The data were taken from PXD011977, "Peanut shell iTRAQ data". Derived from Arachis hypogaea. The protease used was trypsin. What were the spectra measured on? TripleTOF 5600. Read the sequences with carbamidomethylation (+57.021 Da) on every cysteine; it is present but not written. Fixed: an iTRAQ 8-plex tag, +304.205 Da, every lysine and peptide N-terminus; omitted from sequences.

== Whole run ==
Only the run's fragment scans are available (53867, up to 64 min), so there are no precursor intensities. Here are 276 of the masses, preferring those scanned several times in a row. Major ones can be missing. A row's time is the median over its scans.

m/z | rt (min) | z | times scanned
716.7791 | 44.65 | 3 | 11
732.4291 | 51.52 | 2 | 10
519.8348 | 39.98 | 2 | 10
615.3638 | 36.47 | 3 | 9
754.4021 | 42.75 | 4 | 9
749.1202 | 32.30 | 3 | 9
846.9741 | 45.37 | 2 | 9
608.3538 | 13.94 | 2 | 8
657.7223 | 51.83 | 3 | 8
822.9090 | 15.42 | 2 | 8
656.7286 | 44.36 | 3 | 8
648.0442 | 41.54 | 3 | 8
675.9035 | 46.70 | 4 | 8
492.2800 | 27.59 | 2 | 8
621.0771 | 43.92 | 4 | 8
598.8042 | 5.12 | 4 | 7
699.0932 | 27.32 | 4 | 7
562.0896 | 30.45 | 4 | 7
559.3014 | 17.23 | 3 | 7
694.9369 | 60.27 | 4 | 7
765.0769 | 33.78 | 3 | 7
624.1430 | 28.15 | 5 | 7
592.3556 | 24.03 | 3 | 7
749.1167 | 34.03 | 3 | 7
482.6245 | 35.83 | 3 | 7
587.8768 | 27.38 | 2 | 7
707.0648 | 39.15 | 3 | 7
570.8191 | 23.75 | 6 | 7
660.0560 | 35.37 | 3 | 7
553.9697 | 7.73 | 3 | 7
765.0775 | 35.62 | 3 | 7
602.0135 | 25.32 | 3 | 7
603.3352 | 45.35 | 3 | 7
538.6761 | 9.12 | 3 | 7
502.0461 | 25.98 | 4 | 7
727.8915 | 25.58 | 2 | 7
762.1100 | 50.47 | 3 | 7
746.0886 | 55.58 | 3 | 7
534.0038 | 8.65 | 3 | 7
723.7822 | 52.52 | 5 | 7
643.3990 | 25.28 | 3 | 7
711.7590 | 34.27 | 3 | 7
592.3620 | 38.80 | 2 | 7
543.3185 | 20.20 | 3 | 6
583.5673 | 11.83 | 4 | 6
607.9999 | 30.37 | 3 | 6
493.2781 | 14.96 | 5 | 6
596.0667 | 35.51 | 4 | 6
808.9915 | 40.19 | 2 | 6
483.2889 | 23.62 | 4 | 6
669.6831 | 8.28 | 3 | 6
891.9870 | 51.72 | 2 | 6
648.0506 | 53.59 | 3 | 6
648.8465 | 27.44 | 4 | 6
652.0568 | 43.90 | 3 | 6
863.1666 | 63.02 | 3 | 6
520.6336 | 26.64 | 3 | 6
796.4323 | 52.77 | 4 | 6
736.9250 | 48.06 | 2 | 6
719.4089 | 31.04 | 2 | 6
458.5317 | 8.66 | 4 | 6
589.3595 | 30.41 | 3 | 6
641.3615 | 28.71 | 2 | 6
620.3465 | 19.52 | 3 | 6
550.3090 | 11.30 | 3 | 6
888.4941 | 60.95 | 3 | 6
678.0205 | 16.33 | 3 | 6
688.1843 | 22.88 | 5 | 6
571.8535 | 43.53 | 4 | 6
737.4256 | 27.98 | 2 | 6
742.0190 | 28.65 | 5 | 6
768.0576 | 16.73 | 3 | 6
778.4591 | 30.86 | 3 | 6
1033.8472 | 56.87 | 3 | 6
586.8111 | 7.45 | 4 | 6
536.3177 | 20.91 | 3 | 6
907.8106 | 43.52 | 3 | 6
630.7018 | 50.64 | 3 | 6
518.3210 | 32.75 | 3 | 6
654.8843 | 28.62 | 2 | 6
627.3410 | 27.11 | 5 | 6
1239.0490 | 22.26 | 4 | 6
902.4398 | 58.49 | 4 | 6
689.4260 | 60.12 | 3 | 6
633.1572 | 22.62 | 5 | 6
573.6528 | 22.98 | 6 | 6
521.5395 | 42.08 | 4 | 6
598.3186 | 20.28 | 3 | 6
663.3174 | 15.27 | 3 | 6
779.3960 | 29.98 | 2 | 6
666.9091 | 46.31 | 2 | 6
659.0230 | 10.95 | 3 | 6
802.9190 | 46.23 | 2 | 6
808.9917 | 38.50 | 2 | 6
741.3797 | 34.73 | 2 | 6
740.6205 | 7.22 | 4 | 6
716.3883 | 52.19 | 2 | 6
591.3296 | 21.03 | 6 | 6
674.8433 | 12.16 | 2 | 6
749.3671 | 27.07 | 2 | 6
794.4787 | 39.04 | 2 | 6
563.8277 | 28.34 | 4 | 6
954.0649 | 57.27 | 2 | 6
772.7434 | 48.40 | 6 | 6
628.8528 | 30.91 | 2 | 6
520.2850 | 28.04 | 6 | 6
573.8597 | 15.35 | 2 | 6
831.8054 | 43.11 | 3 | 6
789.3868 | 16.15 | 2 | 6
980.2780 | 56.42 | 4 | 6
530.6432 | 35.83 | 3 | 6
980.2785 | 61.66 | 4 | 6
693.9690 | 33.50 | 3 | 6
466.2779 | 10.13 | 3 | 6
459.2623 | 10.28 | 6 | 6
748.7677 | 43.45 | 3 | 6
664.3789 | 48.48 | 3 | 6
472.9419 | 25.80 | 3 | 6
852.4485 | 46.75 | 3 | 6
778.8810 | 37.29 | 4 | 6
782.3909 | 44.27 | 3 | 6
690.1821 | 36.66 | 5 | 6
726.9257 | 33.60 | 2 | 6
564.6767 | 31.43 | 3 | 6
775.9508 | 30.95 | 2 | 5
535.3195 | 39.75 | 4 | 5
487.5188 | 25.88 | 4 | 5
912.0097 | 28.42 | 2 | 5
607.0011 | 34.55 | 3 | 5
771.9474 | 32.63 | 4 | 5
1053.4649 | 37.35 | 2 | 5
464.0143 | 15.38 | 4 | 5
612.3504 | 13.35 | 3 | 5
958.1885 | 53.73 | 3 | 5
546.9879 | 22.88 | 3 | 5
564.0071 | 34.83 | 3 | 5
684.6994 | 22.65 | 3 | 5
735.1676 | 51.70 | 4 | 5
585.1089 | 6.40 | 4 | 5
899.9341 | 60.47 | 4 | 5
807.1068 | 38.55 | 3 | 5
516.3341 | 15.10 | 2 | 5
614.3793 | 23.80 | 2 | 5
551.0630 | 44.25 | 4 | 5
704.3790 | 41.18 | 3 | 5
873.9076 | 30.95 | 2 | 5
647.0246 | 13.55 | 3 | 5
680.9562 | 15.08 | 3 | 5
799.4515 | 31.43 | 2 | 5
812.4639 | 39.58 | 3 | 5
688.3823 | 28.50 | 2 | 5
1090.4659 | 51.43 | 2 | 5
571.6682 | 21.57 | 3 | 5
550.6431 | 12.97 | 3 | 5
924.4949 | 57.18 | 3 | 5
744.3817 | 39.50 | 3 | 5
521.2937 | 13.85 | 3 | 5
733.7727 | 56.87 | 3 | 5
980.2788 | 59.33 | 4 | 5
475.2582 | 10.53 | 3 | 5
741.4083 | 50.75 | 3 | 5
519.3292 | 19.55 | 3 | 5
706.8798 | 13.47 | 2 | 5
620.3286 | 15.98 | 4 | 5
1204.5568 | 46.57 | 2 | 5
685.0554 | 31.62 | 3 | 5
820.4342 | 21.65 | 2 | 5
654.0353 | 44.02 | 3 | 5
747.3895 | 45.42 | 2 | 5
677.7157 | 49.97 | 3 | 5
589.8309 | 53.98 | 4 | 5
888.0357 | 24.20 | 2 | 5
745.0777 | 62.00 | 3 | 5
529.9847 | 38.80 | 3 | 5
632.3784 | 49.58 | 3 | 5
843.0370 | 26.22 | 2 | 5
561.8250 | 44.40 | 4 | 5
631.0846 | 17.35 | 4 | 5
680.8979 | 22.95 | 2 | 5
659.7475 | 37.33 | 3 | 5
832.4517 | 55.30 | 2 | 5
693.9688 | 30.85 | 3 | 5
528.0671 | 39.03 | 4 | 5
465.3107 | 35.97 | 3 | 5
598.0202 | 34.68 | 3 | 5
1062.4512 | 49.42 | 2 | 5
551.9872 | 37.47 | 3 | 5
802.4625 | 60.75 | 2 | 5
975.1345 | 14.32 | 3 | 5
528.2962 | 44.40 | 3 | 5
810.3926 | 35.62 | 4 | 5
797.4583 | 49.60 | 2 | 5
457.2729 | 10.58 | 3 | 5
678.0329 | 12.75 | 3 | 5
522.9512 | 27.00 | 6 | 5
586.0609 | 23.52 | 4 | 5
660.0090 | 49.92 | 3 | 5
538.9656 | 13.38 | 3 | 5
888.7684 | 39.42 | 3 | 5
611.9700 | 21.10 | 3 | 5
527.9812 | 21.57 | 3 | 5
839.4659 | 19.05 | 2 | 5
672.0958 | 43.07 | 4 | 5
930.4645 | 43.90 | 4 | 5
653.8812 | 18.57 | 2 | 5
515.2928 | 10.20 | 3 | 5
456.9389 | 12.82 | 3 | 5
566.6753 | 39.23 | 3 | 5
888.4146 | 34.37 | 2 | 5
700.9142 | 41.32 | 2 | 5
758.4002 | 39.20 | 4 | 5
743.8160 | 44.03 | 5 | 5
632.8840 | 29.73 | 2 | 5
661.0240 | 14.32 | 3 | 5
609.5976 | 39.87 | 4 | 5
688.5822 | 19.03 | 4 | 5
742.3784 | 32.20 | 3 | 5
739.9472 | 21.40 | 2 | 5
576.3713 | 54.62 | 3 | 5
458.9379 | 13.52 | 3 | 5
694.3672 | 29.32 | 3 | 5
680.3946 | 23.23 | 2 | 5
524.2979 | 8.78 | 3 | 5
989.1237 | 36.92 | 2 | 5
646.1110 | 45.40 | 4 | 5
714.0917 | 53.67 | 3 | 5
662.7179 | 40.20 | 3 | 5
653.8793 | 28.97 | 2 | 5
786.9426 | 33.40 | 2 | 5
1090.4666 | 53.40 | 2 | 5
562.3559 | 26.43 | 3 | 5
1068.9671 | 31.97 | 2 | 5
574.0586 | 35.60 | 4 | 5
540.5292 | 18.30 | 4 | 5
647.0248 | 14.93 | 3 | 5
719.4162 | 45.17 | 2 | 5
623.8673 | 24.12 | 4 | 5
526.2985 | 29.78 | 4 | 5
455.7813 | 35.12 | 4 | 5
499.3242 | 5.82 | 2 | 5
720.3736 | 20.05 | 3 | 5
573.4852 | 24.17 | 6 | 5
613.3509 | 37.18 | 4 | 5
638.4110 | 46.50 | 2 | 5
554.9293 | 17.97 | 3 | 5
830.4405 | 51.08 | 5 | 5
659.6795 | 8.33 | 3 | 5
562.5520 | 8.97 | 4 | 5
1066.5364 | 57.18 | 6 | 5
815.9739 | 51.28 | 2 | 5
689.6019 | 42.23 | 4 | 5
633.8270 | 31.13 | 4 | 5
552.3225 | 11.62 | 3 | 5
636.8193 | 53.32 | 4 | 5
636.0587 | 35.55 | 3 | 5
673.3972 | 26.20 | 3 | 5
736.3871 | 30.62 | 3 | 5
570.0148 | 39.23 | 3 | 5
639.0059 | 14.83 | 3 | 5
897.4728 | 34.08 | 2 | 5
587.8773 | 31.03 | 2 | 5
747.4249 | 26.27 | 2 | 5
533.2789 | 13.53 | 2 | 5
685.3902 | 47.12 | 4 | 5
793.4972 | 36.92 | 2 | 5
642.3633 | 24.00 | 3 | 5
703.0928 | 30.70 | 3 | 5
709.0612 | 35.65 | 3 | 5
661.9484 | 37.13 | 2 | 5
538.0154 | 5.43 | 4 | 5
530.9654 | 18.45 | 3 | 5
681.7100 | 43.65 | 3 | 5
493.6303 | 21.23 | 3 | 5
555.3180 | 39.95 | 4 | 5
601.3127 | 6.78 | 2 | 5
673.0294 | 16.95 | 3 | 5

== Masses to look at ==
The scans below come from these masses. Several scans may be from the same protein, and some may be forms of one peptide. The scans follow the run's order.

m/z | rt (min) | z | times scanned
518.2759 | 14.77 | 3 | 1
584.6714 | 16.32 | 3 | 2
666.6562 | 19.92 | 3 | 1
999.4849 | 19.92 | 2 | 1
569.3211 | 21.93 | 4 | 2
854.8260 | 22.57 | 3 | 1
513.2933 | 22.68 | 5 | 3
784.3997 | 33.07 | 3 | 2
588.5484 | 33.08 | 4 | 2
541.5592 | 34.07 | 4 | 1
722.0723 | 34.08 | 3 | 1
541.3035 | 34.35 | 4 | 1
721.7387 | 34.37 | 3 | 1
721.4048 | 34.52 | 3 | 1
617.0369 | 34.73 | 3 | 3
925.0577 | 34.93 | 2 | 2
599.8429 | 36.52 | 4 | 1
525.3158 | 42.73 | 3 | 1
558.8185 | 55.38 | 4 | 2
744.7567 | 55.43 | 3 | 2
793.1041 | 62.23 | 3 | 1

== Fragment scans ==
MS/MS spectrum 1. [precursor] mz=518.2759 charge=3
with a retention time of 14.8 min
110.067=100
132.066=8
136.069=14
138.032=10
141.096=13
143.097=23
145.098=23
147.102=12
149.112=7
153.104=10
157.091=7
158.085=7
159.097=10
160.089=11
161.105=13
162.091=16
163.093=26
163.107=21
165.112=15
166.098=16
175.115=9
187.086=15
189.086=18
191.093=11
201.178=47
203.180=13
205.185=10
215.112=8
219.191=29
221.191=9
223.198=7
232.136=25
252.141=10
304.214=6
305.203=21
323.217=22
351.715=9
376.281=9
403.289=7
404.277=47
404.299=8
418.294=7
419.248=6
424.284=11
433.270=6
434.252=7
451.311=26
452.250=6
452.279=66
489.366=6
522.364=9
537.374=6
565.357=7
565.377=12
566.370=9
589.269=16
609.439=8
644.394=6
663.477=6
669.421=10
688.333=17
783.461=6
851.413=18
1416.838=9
Interpreted peaks: {"y1": 175.115, "y2": 232.136, "y5": 589.269, "y6": 688.333, "y7": 851.413, "b1": 452.279, "b2": 565.357, "b3^2": 351.715, "y2-NH3": 215.112, "a1": 424.284, "a2": 537.374}
Match: FIHYVNQDGR
Certainty: 99%
Source protein: Alpha-mannosidase (Ahy_B08g089041, A0A444XWI3)

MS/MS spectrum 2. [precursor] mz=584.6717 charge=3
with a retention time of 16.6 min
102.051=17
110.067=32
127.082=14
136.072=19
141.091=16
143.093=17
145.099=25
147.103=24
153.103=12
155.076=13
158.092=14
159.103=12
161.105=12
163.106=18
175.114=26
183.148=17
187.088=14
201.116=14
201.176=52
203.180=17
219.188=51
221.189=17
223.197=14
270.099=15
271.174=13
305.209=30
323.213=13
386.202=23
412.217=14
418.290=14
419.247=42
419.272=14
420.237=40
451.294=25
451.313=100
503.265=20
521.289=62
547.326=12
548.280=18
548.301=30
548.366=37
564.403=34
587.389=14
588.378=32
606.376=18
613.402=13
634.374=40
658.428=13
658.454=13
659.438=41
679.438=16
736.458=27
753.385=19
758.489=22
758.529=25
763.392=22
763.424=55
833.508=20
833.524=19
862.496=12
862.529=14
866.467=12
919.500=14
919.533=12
Interpreted peaks: {"y1": 451.313, "y2": 564.403, "y3": 679.438, "y4": 736.458, "y5": 833.508, "b1": 420.237, "b2": 521.289, "b3": 634.374, "b4": 763.424, "b5": 862.496, "b6": 919.500, "a3": 606.376}
Match: DTIEVGPGN[Deamidated]LK
Certainty: 98%
Source protein: Alpha-mannosidase (Ahy_B08g089041, A0A444XWI3)

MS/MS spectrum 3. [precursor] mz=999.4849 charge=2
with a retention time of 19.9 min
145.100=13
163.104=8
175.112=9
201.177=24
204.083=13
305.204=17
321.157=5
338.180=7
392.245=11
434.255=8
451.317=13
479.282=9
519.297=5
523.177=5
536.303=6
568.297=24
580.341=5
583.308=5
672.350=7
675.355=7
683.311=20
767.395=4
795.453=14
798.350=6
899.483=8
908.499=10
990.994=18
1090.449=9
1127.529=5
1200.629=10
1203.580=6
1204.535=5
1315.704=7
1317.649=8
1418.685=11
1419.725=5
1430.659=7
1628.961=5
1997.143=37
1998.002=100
Interpreted peaks: {"y2": 338.180, "y4": 568.297, "y5": 683.311, "y6": 798.350, "y8": 1090.449, "b1": 392.245, "b2": 479.282, "b6": 908.499, "b10": 1430.659, "y2-NH3": 321.157}
Match: SSTNTLYEDDMVYR
Certainty: 99%
Source protein: Omega-hydroxypalmitate O-feruloyl transferase (Ahy_B06g084679, A0A444YSI8)

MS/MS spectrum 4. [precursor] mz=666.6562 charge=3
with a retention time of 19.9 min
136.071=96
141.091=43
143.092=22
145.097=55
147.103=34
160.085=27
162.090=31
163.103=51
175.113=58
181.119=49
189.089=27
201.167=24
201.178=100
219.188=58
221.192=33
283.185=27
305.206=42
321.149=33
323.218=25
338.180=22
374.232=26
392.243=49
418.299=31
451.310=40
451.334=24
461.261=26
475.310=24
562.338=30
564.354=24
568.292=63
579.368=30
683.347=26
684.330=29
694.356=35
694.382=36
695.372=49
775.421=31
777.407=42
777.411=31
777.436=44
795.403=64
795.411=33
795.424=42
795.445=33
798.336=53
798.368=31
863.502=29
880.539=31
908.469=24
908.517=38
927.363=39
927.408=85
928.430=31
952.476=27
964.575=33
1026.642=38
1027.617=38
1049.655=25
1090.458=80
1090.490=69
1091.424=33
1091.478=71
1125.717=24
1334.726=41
Same neutral mass as scan 3, at another charge and at about the same time. Recurring here: that scan's b1, b6, y2, y4, y6 and y8.
Interpreted peaks: {"y2": 338.180, "y4": 568.292, "y6": 798.336, "y8": 1090.458, "b1": 392.243, "b4": 694.356, "b5": 795.411, "b6": 908.517, "y2-NH3": 321.149, "b2-H2O": 461.261, "b5-H2O": 777.407}
Match: SSTNTLYEDDMVYR
Certainty: 99%
Source protein: Omega-hydroxypalmitate O-feruloyl transferase (Ahy_B06g084679, A0A444YSI8)

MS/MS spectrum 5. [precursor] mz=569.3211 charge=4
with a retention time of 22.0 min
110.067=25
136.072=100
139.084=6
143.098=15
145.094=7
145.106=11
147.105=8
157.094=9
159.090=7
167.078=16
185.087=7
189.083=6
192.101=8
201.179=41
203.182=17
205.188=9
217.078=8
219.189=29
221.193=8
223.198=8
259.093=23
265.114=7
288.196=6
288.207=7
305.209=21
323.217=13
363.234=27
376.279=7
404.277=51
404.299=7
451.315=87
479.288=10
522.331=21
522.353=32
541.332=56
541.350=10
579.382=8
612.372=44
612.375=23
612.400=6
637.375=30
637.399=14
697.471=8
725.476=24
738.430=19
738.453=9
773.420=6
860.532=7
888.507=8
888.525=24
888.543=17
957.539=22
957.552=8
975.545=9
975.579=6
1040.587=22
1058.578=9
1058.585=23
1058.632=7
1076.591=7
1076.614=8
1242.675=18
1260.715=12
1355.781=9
Interpreted peaks: {"y1": 451.315, "y2": 522.353, "y3": 637.375, "y4": 738.430, "b1": 404.277, "b2": 541.332, "b3": 612.375, "b4": 725.476, "b4^2": 363.234, "b5": 888.525, "b6": 975.545, "b7": 1076.614, "b6-H2O": 957.552, "b7-H2O": 1058.585, "b9-H2O": 1242.675, "b10-H2O": 1355.781, "a1": 376.279, "a5": 860.532}
Match: VHALYSTPSIYTDAK
Certainty: 99%
Source protein: Alpha-mannosidase (Ahy_B08g089041, A0A444XWI3)

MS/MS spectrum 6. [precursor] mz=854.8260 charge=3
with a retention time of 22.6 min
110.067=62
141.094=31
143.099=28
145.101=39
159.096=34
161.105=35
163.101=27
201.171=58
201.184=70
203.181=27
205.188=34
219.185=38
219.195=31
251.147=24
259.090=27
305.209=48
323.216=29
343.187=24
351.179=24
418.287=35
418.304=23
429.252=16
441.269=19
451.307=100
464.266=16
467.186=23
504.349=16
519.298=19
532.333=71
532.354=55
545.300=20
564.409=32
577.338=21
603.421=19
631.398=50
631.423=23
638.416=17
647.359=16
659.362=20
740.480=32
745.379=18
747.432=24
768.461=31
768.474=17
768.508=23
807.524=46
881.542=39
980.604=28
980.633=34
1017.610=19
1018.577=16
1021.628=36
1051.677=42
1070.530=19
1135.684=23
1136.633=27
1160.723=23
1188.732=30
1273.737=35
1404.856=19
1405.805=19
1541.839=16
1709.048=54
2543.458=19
Interpreted peaks: {"y2": 564.409, "y4": 807.524, "y7": 1136.633, "b1": 418.304, "b2": 532.333, "b3": 631.398, "b4": 768.461, "b5": 881.542, "b6": 980.633, "b7": 1051.677, "b8": 1188.732, "b11": 1541.839, "a2": 504.349, "a3": 603.421, "a4": 740.480, "a8": 1160.723, "internal NVH": 351.179, "internal NVHL": 464.266, "imm W": 159.096}
Match: LNVHLVAHTHDDVGWLK
Certainty: 99%
Source protein: Alpha-mannosidase (Ahy_B08g089041, A0A444XWI3)

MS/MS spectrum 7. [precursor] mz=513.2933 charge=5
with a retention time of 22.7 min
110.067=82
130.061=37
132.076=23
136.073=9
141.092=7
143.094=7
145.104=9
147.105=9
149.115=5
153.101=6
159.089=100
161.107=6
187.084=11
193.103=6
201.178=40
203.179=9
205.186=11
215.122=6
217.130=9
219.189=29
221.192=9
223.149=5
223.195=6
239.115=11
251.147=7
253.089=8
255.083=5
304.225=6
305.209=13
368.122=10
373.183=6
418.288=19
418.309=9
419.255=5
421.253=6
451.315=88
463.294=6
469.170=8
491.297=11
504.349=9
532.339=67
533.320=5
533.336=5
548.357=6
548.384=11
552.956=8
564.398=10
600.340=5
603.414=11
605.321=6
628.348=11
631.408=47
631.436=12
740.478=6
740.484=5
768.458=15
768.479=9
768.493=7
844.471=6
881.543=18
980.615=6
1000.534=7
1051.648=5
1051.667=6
Same neutral mass as scan 6, in a different charge state and at about the same time. Recurring here: scan 6's b2, b3, b4, b5, b6 and y2.
Interpreted peaks: {"y1": 451.315, "y2": 564.398, "b1": 418.288, "b2": 532.339, "b3": 631.408, "b4": 768.458, "b5": 881.543, "b6": 980.615, "b7": 1051.648, "b12^3": 552.956, "a2": 504.349, "a3": 603.414, "internal HLVA": 421.253, "imm W": 159.089, "tag ion": 305.209}
Match: LNVHLVAHTHDDVGWLK
Certainty: 99%
Source protein: Alpha-mannosidase (Ahy_B08g089041, A0A444XWI3)

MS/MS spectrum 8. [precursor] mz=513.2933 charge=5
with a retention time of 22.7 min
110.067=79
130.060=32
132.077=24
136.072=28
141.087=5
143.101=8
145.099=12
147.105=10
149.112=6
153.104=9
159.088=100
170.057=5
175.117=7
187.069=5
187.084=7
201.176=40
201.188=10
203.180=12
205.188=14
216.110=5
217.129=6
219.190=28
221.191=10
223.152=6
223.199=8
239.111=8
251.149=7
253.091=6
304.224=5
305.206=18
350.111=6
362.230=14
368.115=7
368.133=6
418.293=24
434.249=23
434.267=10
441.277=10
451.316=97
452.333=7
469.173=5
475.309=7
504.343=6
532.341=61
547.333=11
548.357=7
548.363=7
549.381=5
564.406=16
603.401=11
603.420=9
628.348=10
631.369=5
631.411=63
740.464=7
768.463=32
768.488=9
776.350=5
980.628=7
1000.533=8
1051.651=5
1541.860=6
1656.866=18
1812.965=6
The same precursor as scan 7 and at about the same time. Shared peaks include that scan's b1, b2, b3, b4, b6, b7, y1 and y2.
Interpreted peaks: {"y1": 451.316, "y2": 564.406, "b1": 418.293, "b2": 532.341, "b3": 631.411, "b4": 768.463, "b5^2": 441.277, "b6": 980.628, "b7": 1051.651, "b11": 1541.860, "b12": 1656.866, "b14": 1812.965, "y8-H2O^2": 628.348, "a2": 504.343, "a3": 603.420}
Match: LNVHLVAHTHDDVGWLK
Certainty: 99%
Source protein: Alpha-mannosidase (Ahy_B08g089041, A0A444XWI3)

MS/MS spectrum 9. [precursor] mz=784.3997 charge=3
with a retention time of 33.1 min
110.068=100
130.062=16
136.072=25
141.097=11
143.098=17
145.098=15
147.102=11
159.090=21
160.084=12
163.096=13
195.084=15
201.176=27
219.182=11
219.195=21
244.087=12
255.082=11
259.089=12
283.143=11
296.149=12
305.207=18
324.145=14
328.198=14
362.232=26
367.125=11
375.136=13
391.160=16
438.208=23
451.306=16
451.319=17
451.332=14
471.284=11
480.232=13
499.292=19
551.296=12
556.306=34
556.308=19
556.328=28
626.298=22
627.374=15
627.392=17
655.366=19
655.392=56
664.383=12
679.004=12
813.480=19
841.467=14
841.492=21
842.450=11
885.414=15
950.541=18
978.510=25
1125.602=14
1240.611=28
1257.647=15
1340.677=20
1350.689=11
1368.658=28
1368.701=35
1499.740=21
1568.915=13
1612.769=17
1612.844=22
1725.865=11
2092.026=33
Interpreted peaks: {"y7": 626.298, "b1": 362.232, "b2": 499.292, "b3": 556.308, "b4": 655.392, "b4^2": 328.198, "b5": 841.467, "b6": 978.510, "b7": 1125.602, "b8": 1240.611, "b9": 1368.658, "b10": 1499.740, "b11": 1612.769, "b12": 1725.865, "b16": 2092.026, "b9-H2O": 1350.689, "a9": 1340.677, "internal DQM": 375.136, "internal FDQ": 391.160, "internal HGVW": 480.232, "imm W": 159.090}
Match: GHGVWHFDQMLLHGDGVAA
Certainty: 99%
Source protein: Ferritin (Ahy_A10g049929, A0A445B886)

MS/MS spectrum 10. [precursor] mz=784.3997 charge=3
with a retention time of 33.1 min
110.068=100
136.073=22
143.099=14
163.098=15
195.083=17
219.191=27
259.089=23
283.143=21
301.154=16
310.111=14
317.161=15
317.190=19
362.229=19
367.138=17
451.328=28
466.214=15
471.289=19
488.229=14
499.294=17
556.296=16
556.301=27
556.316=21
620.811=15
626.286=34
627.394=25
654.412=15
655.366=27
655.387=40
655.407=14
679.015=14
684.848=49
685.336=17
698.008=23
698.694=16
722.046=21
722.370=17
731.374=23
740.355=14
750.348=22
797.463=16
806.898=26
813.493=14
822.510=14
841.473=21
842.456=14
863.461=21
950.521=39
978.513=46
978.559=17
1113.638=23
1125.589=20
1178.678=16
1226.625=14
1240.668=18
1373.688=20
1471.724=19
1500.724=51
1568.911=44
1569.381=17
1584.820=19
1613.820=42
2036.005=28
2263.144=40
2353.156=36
Same precursor as scan 9 and at about the same time. Shared peaks include scan 9's b1, b2, b3, b4, b5, b6, b7 and y7.
Interpreted peaks: {"y7": 626.286, "b1": 362.229, "b2": 499.294, "b3": 556.316, "b4": 655.387, "b5": 841.473, "b6": 978.513, "b7": 1125.589, "b8^2": 620.811, "b9^2": 684.848, "b10^2": 750.348, "b11^2": 806.898, "b12^2": 863.461, "a6": 950.521, "internal HGDG": 367.138}
Match: GHGVWHFDQMLLHGDGVAA
Certainty: 99%
Source protein: Ferritin (Ahy_A10g049929, A0A445B886)

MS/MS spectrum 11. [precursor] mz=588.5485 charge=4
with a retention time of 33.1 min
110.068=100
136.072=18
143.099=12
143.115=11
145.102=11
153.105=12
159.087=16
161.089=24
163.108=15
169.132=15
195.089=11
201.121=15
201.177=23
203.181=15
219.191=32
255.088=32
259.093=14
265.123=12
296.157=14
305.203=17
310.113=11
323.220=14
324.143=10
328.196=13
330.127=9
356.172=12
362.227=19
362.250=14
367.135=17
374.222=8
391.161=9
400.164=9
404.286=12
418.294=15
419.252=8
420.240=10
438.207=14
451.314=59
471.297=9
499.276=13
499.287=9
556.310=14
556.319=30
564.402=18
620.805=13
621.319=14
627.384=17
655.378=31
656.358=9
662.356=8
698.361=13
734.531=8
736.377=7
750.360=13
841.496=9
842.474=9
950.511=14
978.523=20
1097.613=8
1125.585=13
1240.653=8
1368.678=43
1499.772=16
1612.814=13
Same neutral mass as scan 9, at another charge and at about the same time. Recurring here: scan 9's b1, b2, b3, b4, b4^2, b6, b7 and b9.
Interpreted peaks: {"y2": 161.089, "b1": 362.227, "b2": 499.287, "b3": 556.310, "b4": 655.378, "b4^2": 328.196, "b6": 978.523, "b7": 1125.585, "b8^2": 620.805, "b9": 1368.678, "b10^2": 750.360, "b11": 1612.814, "a2": 471.297, "a4": 627.384, "internal HGD": 310.113, "internal HGDG": 367.135, "internal FDQ": 391.161, "imm H": 110.068}
Match: GHGVWHFDQMLLHGDGVAA
Certainty: 99%
Source protein: Ferritin (Ahy_A10g049929, A0A445B886)

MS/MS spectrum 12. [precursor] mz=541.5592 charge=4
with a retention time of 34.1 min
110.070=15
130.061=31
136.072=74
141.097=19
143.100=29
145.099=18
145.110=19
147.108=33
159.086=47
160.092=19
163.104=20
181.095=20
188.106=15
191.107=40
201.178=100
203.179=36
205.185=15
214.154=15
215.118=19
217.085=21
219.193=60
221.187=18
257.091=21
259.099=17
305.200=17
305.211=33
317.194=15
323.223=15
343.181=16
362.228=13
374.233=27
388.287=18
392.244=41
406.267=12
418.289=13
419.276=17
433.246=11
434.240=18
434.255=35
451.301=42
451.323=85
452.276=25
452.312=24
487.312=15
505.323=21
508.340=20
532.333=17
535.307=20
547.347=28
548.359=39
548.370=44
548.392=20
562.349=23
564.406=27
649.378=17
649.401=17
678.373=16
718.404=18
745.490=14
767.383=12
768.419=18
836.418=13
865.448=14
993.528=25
Interpreted peaks: {"y1": 451.323, "y2": 548.370, "b1": 392.244, "b2": 505.323, "b3": 562.349, "b4": 649.378, "b6": 865.448, "b7": 993.528, "b2-H2O": 487.312, "b5-H2O": 718.404, "tag ion": 305.211}
Match: SLGSSEQIFSGAFPK
Certainty: 99%
Source protein: Alpha-mannosidase (Ahy_B08g089041, A0A444XWI3) (or a close relative)

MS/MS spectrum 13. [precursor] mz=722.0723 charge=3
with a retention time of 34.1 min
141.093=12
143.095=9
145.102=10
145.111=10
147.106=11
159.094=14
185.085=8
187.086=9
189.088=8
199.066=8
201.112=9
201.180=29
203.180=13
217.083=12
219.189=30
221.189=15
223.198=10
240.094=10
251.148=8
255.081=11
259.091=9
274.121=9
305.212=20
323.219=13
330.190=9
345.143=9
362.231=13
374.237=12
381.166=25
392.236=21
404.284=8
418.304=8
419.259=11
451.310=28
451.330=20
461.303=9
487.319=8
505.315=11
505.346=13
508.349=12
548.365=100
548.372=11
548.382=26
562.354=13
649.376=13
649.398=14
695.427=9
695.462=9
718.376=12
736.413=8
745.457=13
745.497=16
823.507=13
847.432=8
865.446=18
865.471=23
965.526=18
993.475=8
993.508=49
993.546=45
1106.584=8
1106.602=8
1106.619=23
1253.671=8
Interpreted peaks: {"y1": 451.310, "y2": 548.372, "y3": 695.427, "y5": 823.507, "b3": 562.354, "b4": 649.376, "b5": 736.413, "b6": 865.446, "b7": 993.508, "b8": 1106.602, "b9": 1253.671, "b2-H2O": 487.319, "b6-H2O": 847.432, "a7": 965.526, "tag ion": 305.212}
Match: SLGSSEQIFSGAFPK picked at isotope +1
Certainty: 99%
Source protein: Alpha-mannosidase (Ahy_B08g089041, A0A444XWI3) (or a close relative)

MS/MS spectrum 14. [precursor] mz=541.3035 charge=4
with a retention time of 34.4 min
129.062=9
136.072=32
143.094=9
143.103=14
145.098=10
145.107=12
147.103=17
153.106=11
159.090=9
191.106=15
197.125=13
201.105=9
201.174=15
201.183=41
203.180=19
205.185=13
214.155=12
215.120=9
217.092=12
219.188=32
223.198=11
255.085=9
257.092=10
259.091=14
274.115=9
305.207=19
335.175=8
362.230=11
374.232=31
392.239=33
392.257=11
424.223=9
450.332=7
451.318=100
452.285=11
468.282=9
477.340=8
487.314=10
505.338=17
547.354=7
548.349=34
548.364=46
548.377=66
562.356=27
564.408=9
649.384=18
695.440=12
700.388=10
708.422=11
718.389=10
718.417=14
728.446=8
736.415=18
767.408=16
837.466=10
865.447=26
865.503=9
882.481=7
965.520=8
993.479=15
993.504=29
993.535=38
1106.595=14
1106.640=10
Interpreted peaks: {"y1": 451.318, "y2": 548.377, "y3": 695.440, "b1": 392.239, "b2": 505.338, "b3": 562.356, "b4": 649.384, "b5": 736.415, "b2-H2O": 487.314, "b5-H2O": 718.417, "a2": 477.340, "a5": 708.422}
Match: SLGSSQQIFSGAFPK
Certainty: 99%
Source protein: Alpha-mannosidase (Ahy_B08g089041, A0A444XWI3)

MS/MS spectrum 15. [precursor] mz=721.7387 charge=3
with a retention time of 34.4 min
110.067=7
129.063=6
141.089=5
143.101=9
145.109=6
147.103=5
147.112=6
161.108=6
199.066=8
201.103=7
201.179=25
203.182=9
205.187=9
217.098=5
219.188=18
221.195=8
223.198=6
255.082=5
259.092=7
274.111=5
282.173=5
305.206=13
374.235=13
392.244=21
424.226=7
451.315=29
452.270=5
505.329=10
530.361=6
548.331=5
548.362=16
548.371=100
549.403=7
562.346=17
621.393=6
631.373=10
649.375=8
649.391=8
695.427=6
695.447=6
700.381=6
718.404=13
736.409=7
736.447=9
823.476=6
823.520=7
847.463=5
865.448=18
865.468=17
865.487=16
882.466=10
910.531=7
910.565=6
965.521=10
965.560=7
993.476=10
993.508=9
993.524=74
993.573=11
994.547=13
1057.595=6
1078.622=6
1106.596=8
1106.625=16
The same neutral mass as scan 12, at another charge and at about the same time. Recurring here: scan 12's b1, b2, b3, b4, b6, b7, y1 and y2.
Interpreted peaks: {"y1": 451.315, "y2": 548.371, "y3": 695.447, "y6": 910.531, "y7": 1057.595, "b1": 392.244, "b2": 505.329, "b3": 562.346, "b4": 649.375, "b5": 736.409, "b6": 865.448, "b7": 993.508, "b8": 1106.596, "y2-H2O": 530.361, "b4-H2O": 631.373, "b5-H2O": 718.404, "b6-H2O": 847.463, "a7": 965.521}
Match: SLGSSEQIFSGAFPK
Certainty: 99%
Source protein: Alpha-mannosidase (Ahy_B08g089041, A0A444XWI3) (or a close relative)

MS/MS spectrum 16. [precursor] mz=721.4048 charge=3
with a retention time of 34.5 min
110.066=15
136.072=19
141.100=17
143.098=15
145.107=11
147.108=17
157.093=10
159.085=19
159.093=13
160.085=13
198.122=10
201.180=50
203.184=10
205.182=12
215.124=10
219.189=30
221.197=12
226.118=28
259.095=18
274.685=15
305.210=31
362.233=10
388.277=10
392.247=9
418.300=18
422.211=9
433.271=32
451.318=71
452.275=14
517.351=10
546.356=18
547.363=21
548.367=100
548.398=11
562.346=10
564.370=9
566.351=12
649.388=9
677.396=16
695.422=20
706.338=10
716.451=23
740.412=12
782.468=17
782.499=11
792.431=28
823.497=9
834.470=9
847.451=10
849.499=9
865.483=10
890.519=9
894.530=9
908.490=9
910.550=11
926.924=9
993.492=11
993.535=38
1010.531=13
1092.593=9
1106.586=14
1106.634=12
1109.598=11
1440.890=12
Same neutral mass as scan 14, in a different charge state and at about the same time. The peaks in common include scan 14's b1, b3, b4, y1 and y2.
Interpreted peaks: {"y1": 451.318, "y2": 548.367, "y2^2": 274.685, "y5": 823.497, "b1": 392.247, "b3": 562.346, "b4": 649.388, "y12-NH3^2": 792.431, "b6-NH3": 847.451, "tag ion": 305.210}
Match: SLGSSQQIFSGAFPK
Certainty: 90%
Source protein: Alpha-mannosidase (Ahy_B08g089041, A0A444XWI3)

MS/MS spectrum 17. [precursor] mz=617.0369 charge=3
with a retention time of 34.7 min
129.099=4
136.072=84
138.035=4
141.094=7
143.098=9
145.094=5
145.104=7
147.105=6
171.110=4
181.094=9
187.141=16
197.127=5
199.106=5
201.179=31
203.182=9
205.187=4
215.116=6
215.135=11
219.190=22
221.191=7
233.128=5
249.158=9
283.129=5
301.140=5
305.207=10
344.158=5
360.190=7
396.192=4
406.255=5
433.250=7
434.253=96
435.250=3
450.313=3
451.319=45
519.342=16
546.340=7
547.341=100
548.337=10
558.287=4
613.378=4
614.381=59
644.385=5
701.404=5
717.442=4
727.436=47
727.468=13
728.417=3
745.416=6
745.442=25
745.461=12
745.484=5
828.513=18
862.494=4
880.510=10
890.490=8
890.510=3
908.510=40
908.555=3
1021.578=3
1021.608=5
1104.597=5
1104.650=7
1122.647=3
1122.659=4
Interpreted peaks: {"y1": 451.319, "y2": 614.381, "y3": 727.468, "y4": 828.513, "y6": 1104.650, "b1": 434.253, "b2": 547.341, "b3": 644.385, "b4": 745.442, "b5": 908.510, "b6": 1021.578, "b7": 1122.647, "b4-H2O": 727.436, "b5-H2O": 890.490, "a1": 406.255, "a2": 519.342, "a4": 717.442, "a5": 880.510, "internal PT": 199.106}
Match: EIPTYITLYK
Certainty: 99%
Source protein: Alpha/beta hydrolase fold-3 domain-containing protein (Ahy_A05g025002, A0A445D803)

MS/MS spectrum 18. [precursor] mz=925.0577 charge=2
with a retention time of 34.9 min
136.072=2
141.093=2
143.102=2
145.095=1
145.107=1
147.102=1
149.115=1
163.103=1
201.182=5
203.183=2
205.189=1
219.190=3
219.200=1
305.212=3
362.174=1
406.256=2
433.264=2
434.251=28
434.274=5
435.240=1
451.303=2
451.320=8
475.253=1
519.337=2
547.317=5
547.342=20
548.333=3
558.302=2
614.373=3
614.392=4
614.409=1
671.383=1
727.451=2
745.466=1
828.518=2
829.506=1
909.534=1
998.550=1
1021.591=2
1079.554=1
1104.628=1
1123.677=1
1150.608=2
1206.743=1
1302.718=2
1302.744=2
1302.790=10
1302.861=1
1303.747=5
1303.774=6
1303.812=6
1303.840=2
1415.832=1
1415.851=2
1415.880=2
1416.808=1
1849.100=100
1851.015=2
Same neutral mass as scan 17, at another charge and at about the same time. The peaks in common include scan 17's b2, b6, y1 and y4.
Interpreted peaks: {"y1": 451.320, "y4": 828.518, "y9": 1415.851, "b2": 547.342, "b6": 1021.591, "b7-H2O": 1104.628, "parent": 1849.100, "internal PTY": 362.174, "tag ion": 305.212}
Match: EIPTYITLYK
Certainty: 99%
Source protein: Alpha/beta hydrolase fold-3 domain-containing protein (Ahy_A05g025002, A0A445D803)

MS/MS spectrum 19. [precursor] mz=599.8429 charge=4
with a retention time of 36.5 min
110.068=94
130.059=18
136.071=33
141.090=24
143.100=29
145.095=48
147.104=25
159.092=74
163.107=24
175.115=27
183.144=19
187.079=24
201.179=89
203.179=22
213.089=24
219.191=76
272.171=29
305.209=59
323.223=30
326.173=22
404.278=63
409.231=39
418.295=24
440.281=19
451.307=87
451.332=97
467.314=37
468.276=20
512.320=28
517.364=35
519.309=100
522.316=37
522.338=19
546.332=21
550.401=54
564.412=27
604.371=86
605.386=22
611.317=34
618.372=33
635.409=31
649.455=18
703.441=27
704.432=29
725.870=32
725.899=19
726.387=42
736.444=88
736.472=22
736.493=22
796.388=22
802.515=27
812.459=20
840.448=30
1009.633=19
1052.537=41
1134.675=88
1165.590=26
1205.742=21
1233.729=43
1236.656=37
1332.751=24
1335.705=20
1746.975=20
Interpreted peaks: {"y2": 272.171, "y3": 409.231, "y4": 522.316, "y5": 635.409, "y6": 736.444, "b1": 404.278, "b2": 519.309, "b5": 840.448, "b7": 1052.537, "b9": 1236.656, "b10": 1335.705, "b11^2": 725.870, "y5-NH3": 618.372, "a5": 812.459, "internal PDL": 326.173}
Match: VDPSHPDLAVDPLTILHPR
Certainty: 99%
Source protein: poly(A)-specific ribonuclease (Ahy_A06g030722, A0A445CX71)

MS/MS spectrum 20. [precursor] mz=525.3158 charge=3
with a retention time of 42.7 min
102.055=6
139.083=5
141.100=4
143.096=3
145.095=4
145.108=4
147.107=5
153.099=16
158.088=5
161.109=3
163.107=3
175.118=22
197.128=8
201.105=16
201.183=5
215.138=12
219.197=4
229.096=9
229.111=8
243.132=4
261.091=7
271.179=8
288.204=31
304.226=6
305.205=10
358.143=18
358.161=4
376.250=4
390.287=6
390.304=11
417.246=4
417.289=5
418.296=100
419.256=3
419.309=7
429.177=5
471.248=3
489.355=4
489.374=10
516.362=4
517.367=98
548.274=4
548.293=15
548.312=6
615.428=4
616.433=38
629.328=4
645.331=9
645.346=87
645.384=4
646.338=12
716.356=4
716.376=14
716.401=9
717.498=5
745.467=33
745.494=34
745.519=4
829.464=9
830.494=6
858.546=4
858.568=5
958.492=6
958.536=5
Interpreted peaks: {"y1": 175.118, "y2": 288.204, "y3": 417.246, "y4": 548.293, "y5": 645.346, "y6": 716.376, "y7": 829.464, "y8": 958.492, "b1": 418.296, "b2": 517.367, "b3": 616.433, "b4": 745.467, "b5": 858.568, "y2-NH3": 271.179, "y8-NH3^2": 471.248, "a1": 390.304, "a2": 489.374, "internal EL-CO": 215.138, "internal EL": 243.132, "internal ME": 261.091, "internal PME": 358.143, "internal APME": 429.177, "imm E": 102.055}
Match: LVVELAPMEIR
Certainty: 99%
Source protein: Alpha-mannosidase (Ahy_B08g089041, A0A444XWI3)

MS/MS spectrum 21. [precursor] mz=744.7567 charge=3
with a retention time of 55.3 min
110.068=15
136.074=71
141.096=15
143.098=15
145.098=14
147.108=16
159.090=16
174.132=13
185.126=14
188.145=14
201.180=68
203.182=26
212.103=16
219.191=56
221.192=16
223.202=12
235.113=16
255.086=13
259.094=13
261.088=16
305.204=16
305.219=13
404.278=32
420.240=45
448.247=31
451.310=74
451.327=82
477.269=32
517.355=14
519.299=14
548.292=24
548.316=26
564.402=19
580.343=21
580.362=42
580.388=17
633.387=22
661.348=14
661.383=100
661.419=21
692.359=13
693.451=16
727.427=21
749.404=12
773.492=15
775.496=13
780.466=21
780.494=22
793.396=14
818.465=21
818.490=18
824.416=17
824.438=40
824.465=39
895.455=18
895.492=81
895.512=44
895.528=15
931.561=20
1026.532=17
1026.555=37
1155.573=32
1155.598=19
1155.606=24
Interpreted peaks: {"y1": 451.310, "y2": 580.362, "y3": 693.451, "y4": 780.466, "b2": 477.269, "b3": 548.292, "b4": 661.383, "b5": 824.438, "b6": 895.492, "b7": 1026.532, "b8": 1155.573, "a4": 633.387, "imm Y": 136.074}
Match: GDALYAMELALSLEK
Certainty: 99%
Source protein: Ferritin (Ahy_A10g049929, A0A445B886)

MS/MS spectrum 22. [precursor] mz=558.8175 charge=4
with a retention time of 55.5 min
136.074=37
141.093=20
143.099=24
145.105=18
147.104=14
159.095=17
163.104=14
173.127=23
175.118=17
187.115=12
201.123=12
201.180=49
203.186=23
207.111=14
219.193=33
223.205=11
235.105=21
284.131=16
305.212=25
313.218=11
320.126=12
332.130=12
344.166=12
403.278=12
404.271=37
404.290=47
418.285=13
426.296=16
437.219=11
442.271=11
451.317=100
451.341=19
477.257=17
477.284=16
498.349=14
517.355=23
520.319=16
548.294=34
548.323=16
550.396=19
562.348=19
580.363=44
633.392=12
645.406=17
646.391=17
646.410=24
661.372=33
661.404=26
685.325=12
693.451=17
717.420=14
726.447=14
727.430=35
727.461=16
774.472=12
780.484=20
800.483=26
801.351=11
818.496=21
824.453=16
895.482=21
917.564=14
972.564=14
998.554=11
Same neutral mass as scan 21, in a different charge state and at about the same time. Recurring here: scan 21's b3, b4, b5, b6, y1, y2, y3 and y4.
Interpreted peaks: {"y1": 451.317, "y2": 580.363, "y3": 693.451, "y4": 780.484, "b2": 477.257, "b3": 548.294, "b4": 661.372, "b5": 824.453, "b6": 895.482, "y2-H2O": 562.348, "a4": 633.392, "internal AME": 332.130, "imm Y": 136.074, "tag ion": 305.212}
Match: GDALYAMELALSLEK
Certainty: 99%
Source protein: Ferritin (Ahy_A10g049929, A0A445B886)
Probable co-eluting peptide: VLEATVSSFDGVFEK, 4+, precursor 559.81. Ions: b3 646.410, y3 727.430, b5 818.496, b6 917.564

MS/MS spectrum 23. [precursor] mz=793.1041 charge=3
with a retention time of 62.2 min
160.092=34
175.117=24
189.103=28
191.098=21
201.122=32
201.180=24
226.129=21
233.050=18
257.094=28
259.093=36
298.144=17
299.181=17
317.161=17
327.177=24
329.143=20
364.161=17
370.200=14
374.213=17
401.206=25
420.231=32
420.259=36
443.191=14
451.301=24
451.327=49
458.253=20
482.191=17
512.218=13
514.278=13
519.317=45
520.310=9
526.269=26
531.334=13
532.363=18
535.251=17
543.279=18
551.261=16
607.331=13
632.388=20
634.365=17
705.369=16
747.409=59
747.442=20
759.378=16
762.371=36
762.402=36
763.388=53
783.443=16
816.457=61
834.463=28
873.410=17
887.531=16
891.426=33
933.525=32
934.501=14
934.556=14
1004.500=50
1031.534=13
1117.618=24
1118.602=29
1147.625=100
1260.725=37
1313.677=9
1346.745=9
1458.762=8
Interpreted peaks: {"y1": 175.117, "y7": 762.371, "y8": 891.426, "y9": 1004.500, "b1": 420.231, "b2": 519.317, "b3": 632.388, "b4": 747.409, "b5": 834.463, "b6": 933.525, "b8": 1147.625, "y8-H2O": 873.410, "y11-NH3^2": 607.331}
Match: DVLDSVVDLILEGNSEVTR
Certainty: 99%
Source protein: Cytochrome P450 (Ahy_A02g006177, A0A445E9H8)

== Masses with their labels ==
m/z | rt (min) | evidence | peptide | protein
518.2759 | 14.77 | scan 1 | FIHYVNQDGR | Alpha-mannosidase (A0A444XWI3)
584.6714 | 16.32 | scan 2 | DTIEVGPGN[Deamidated]LK | Alpha-mannosidase (A0A444XWI3)
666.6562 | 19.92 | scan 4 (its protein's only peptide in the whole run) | SSTNTLYEDDMVYR | Omega-hydroxypalmitate O-feruloyl transferase (A0A444YSI8) (rests on one peptide)
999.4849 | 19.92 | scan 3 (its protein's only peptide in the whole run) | SSTNTLYEDDMVYR | Omega-hydroxypalmitate O-feruloyl transferase (A0A444YSI8) (rests on one peptide)
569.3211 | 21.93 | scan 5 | VHALYSTPSIYTDAK | Alpha-mannosidase (A0A444XWI3)
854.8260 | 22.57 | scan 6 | LNVHLVAHTHDDVGWLK | Alpha-mannosidase (A0A444XWI3)
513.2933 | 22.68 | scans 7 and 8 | LNVHLVAHTHDDVGWLK | Alpha-mannosidase (A0A444XWI3)
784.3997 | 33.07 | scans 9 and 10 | GHGVWHFDQMLLHGDGVAA | Ferritin (A0A445B886)
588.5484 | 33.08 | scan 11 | GHGVWHFDQMLLHGDGVAA | Ferritin (A0A445B886)
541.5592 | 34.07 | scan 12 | SLGSSEQIFSGAFPK | Alpha-mannosidase (A0A444XWI3) (or a close relative)
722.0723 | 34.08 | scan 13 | SLGSSEQIFSGAFPK picked at isotope +1 | Alpha-mannosidase (A0A444XWI3) (or a close relative)
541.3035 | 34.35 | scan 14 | SLGSSQQIFSGAFPK | Alpha-mannosidase (A0A444XWI3)
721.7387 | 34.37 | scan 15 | SLGSSEQIFSGAFPK | Alpha-mannosidase (A0A444XWI3) (or a close relative)
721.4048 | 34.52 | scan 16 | SLGSSQQIFSGAFPK | Alpha-mannosidase (A0A444XWI3)
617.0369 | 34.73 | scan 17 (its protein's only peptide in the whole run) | EIPTYITLYK | Alpha/beta hydrolase fold-3 domain-containing protein (A0A445D803) (rests on one peptide)
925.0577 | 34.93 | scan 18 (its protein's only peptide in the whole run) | EIPTYITLYK | Alpha/beta hydrolase fold-3 domain-containing protein (A0A445D803) (rests on one peptide)
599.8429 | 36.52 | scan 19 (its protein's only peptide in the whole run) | VDPSHPDLAVDPLTILHPR | poly(A)-specific ribonuclease (A0A445CX71) (rests on one peptide)
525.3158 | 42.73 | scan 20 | LVVELAPMEIR | Alpha-mannosidase (A0A444XWI3)
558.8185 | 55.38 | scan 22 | GDALYAMELALSLEK | Ferritin (A0A445B886)
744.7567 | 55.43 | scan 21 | GDALYAMELALSLEK | Ferritin (A0A445B886)
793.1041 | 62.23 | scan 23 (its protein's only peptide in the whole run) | DVLDSVVDLILEGNSEVTR | Cytochrome P450 (A0A445E9H8) (rests on one peptide)

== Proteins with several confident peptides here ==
- Scans 1, 2, 5, 6, 7, 8, 12, 13, 14, 15, 16 and 20: 7 peptides of Alpha-mannosidase (Ahy_B08g089041, A0A444XWI3). These scans cover residues 59-75, 267-281, 357-381, 641-651 and 1037-1047 of its 1055 residues. 1 of the peptides could also come from a close relative.
- Scans 9, 10, 11, 21 and 22: 2 peptides of Ferritin (Ahy_A10g049929, A0A445B886). These scans cover residues 187-201 and 254-272 of its 272 residues.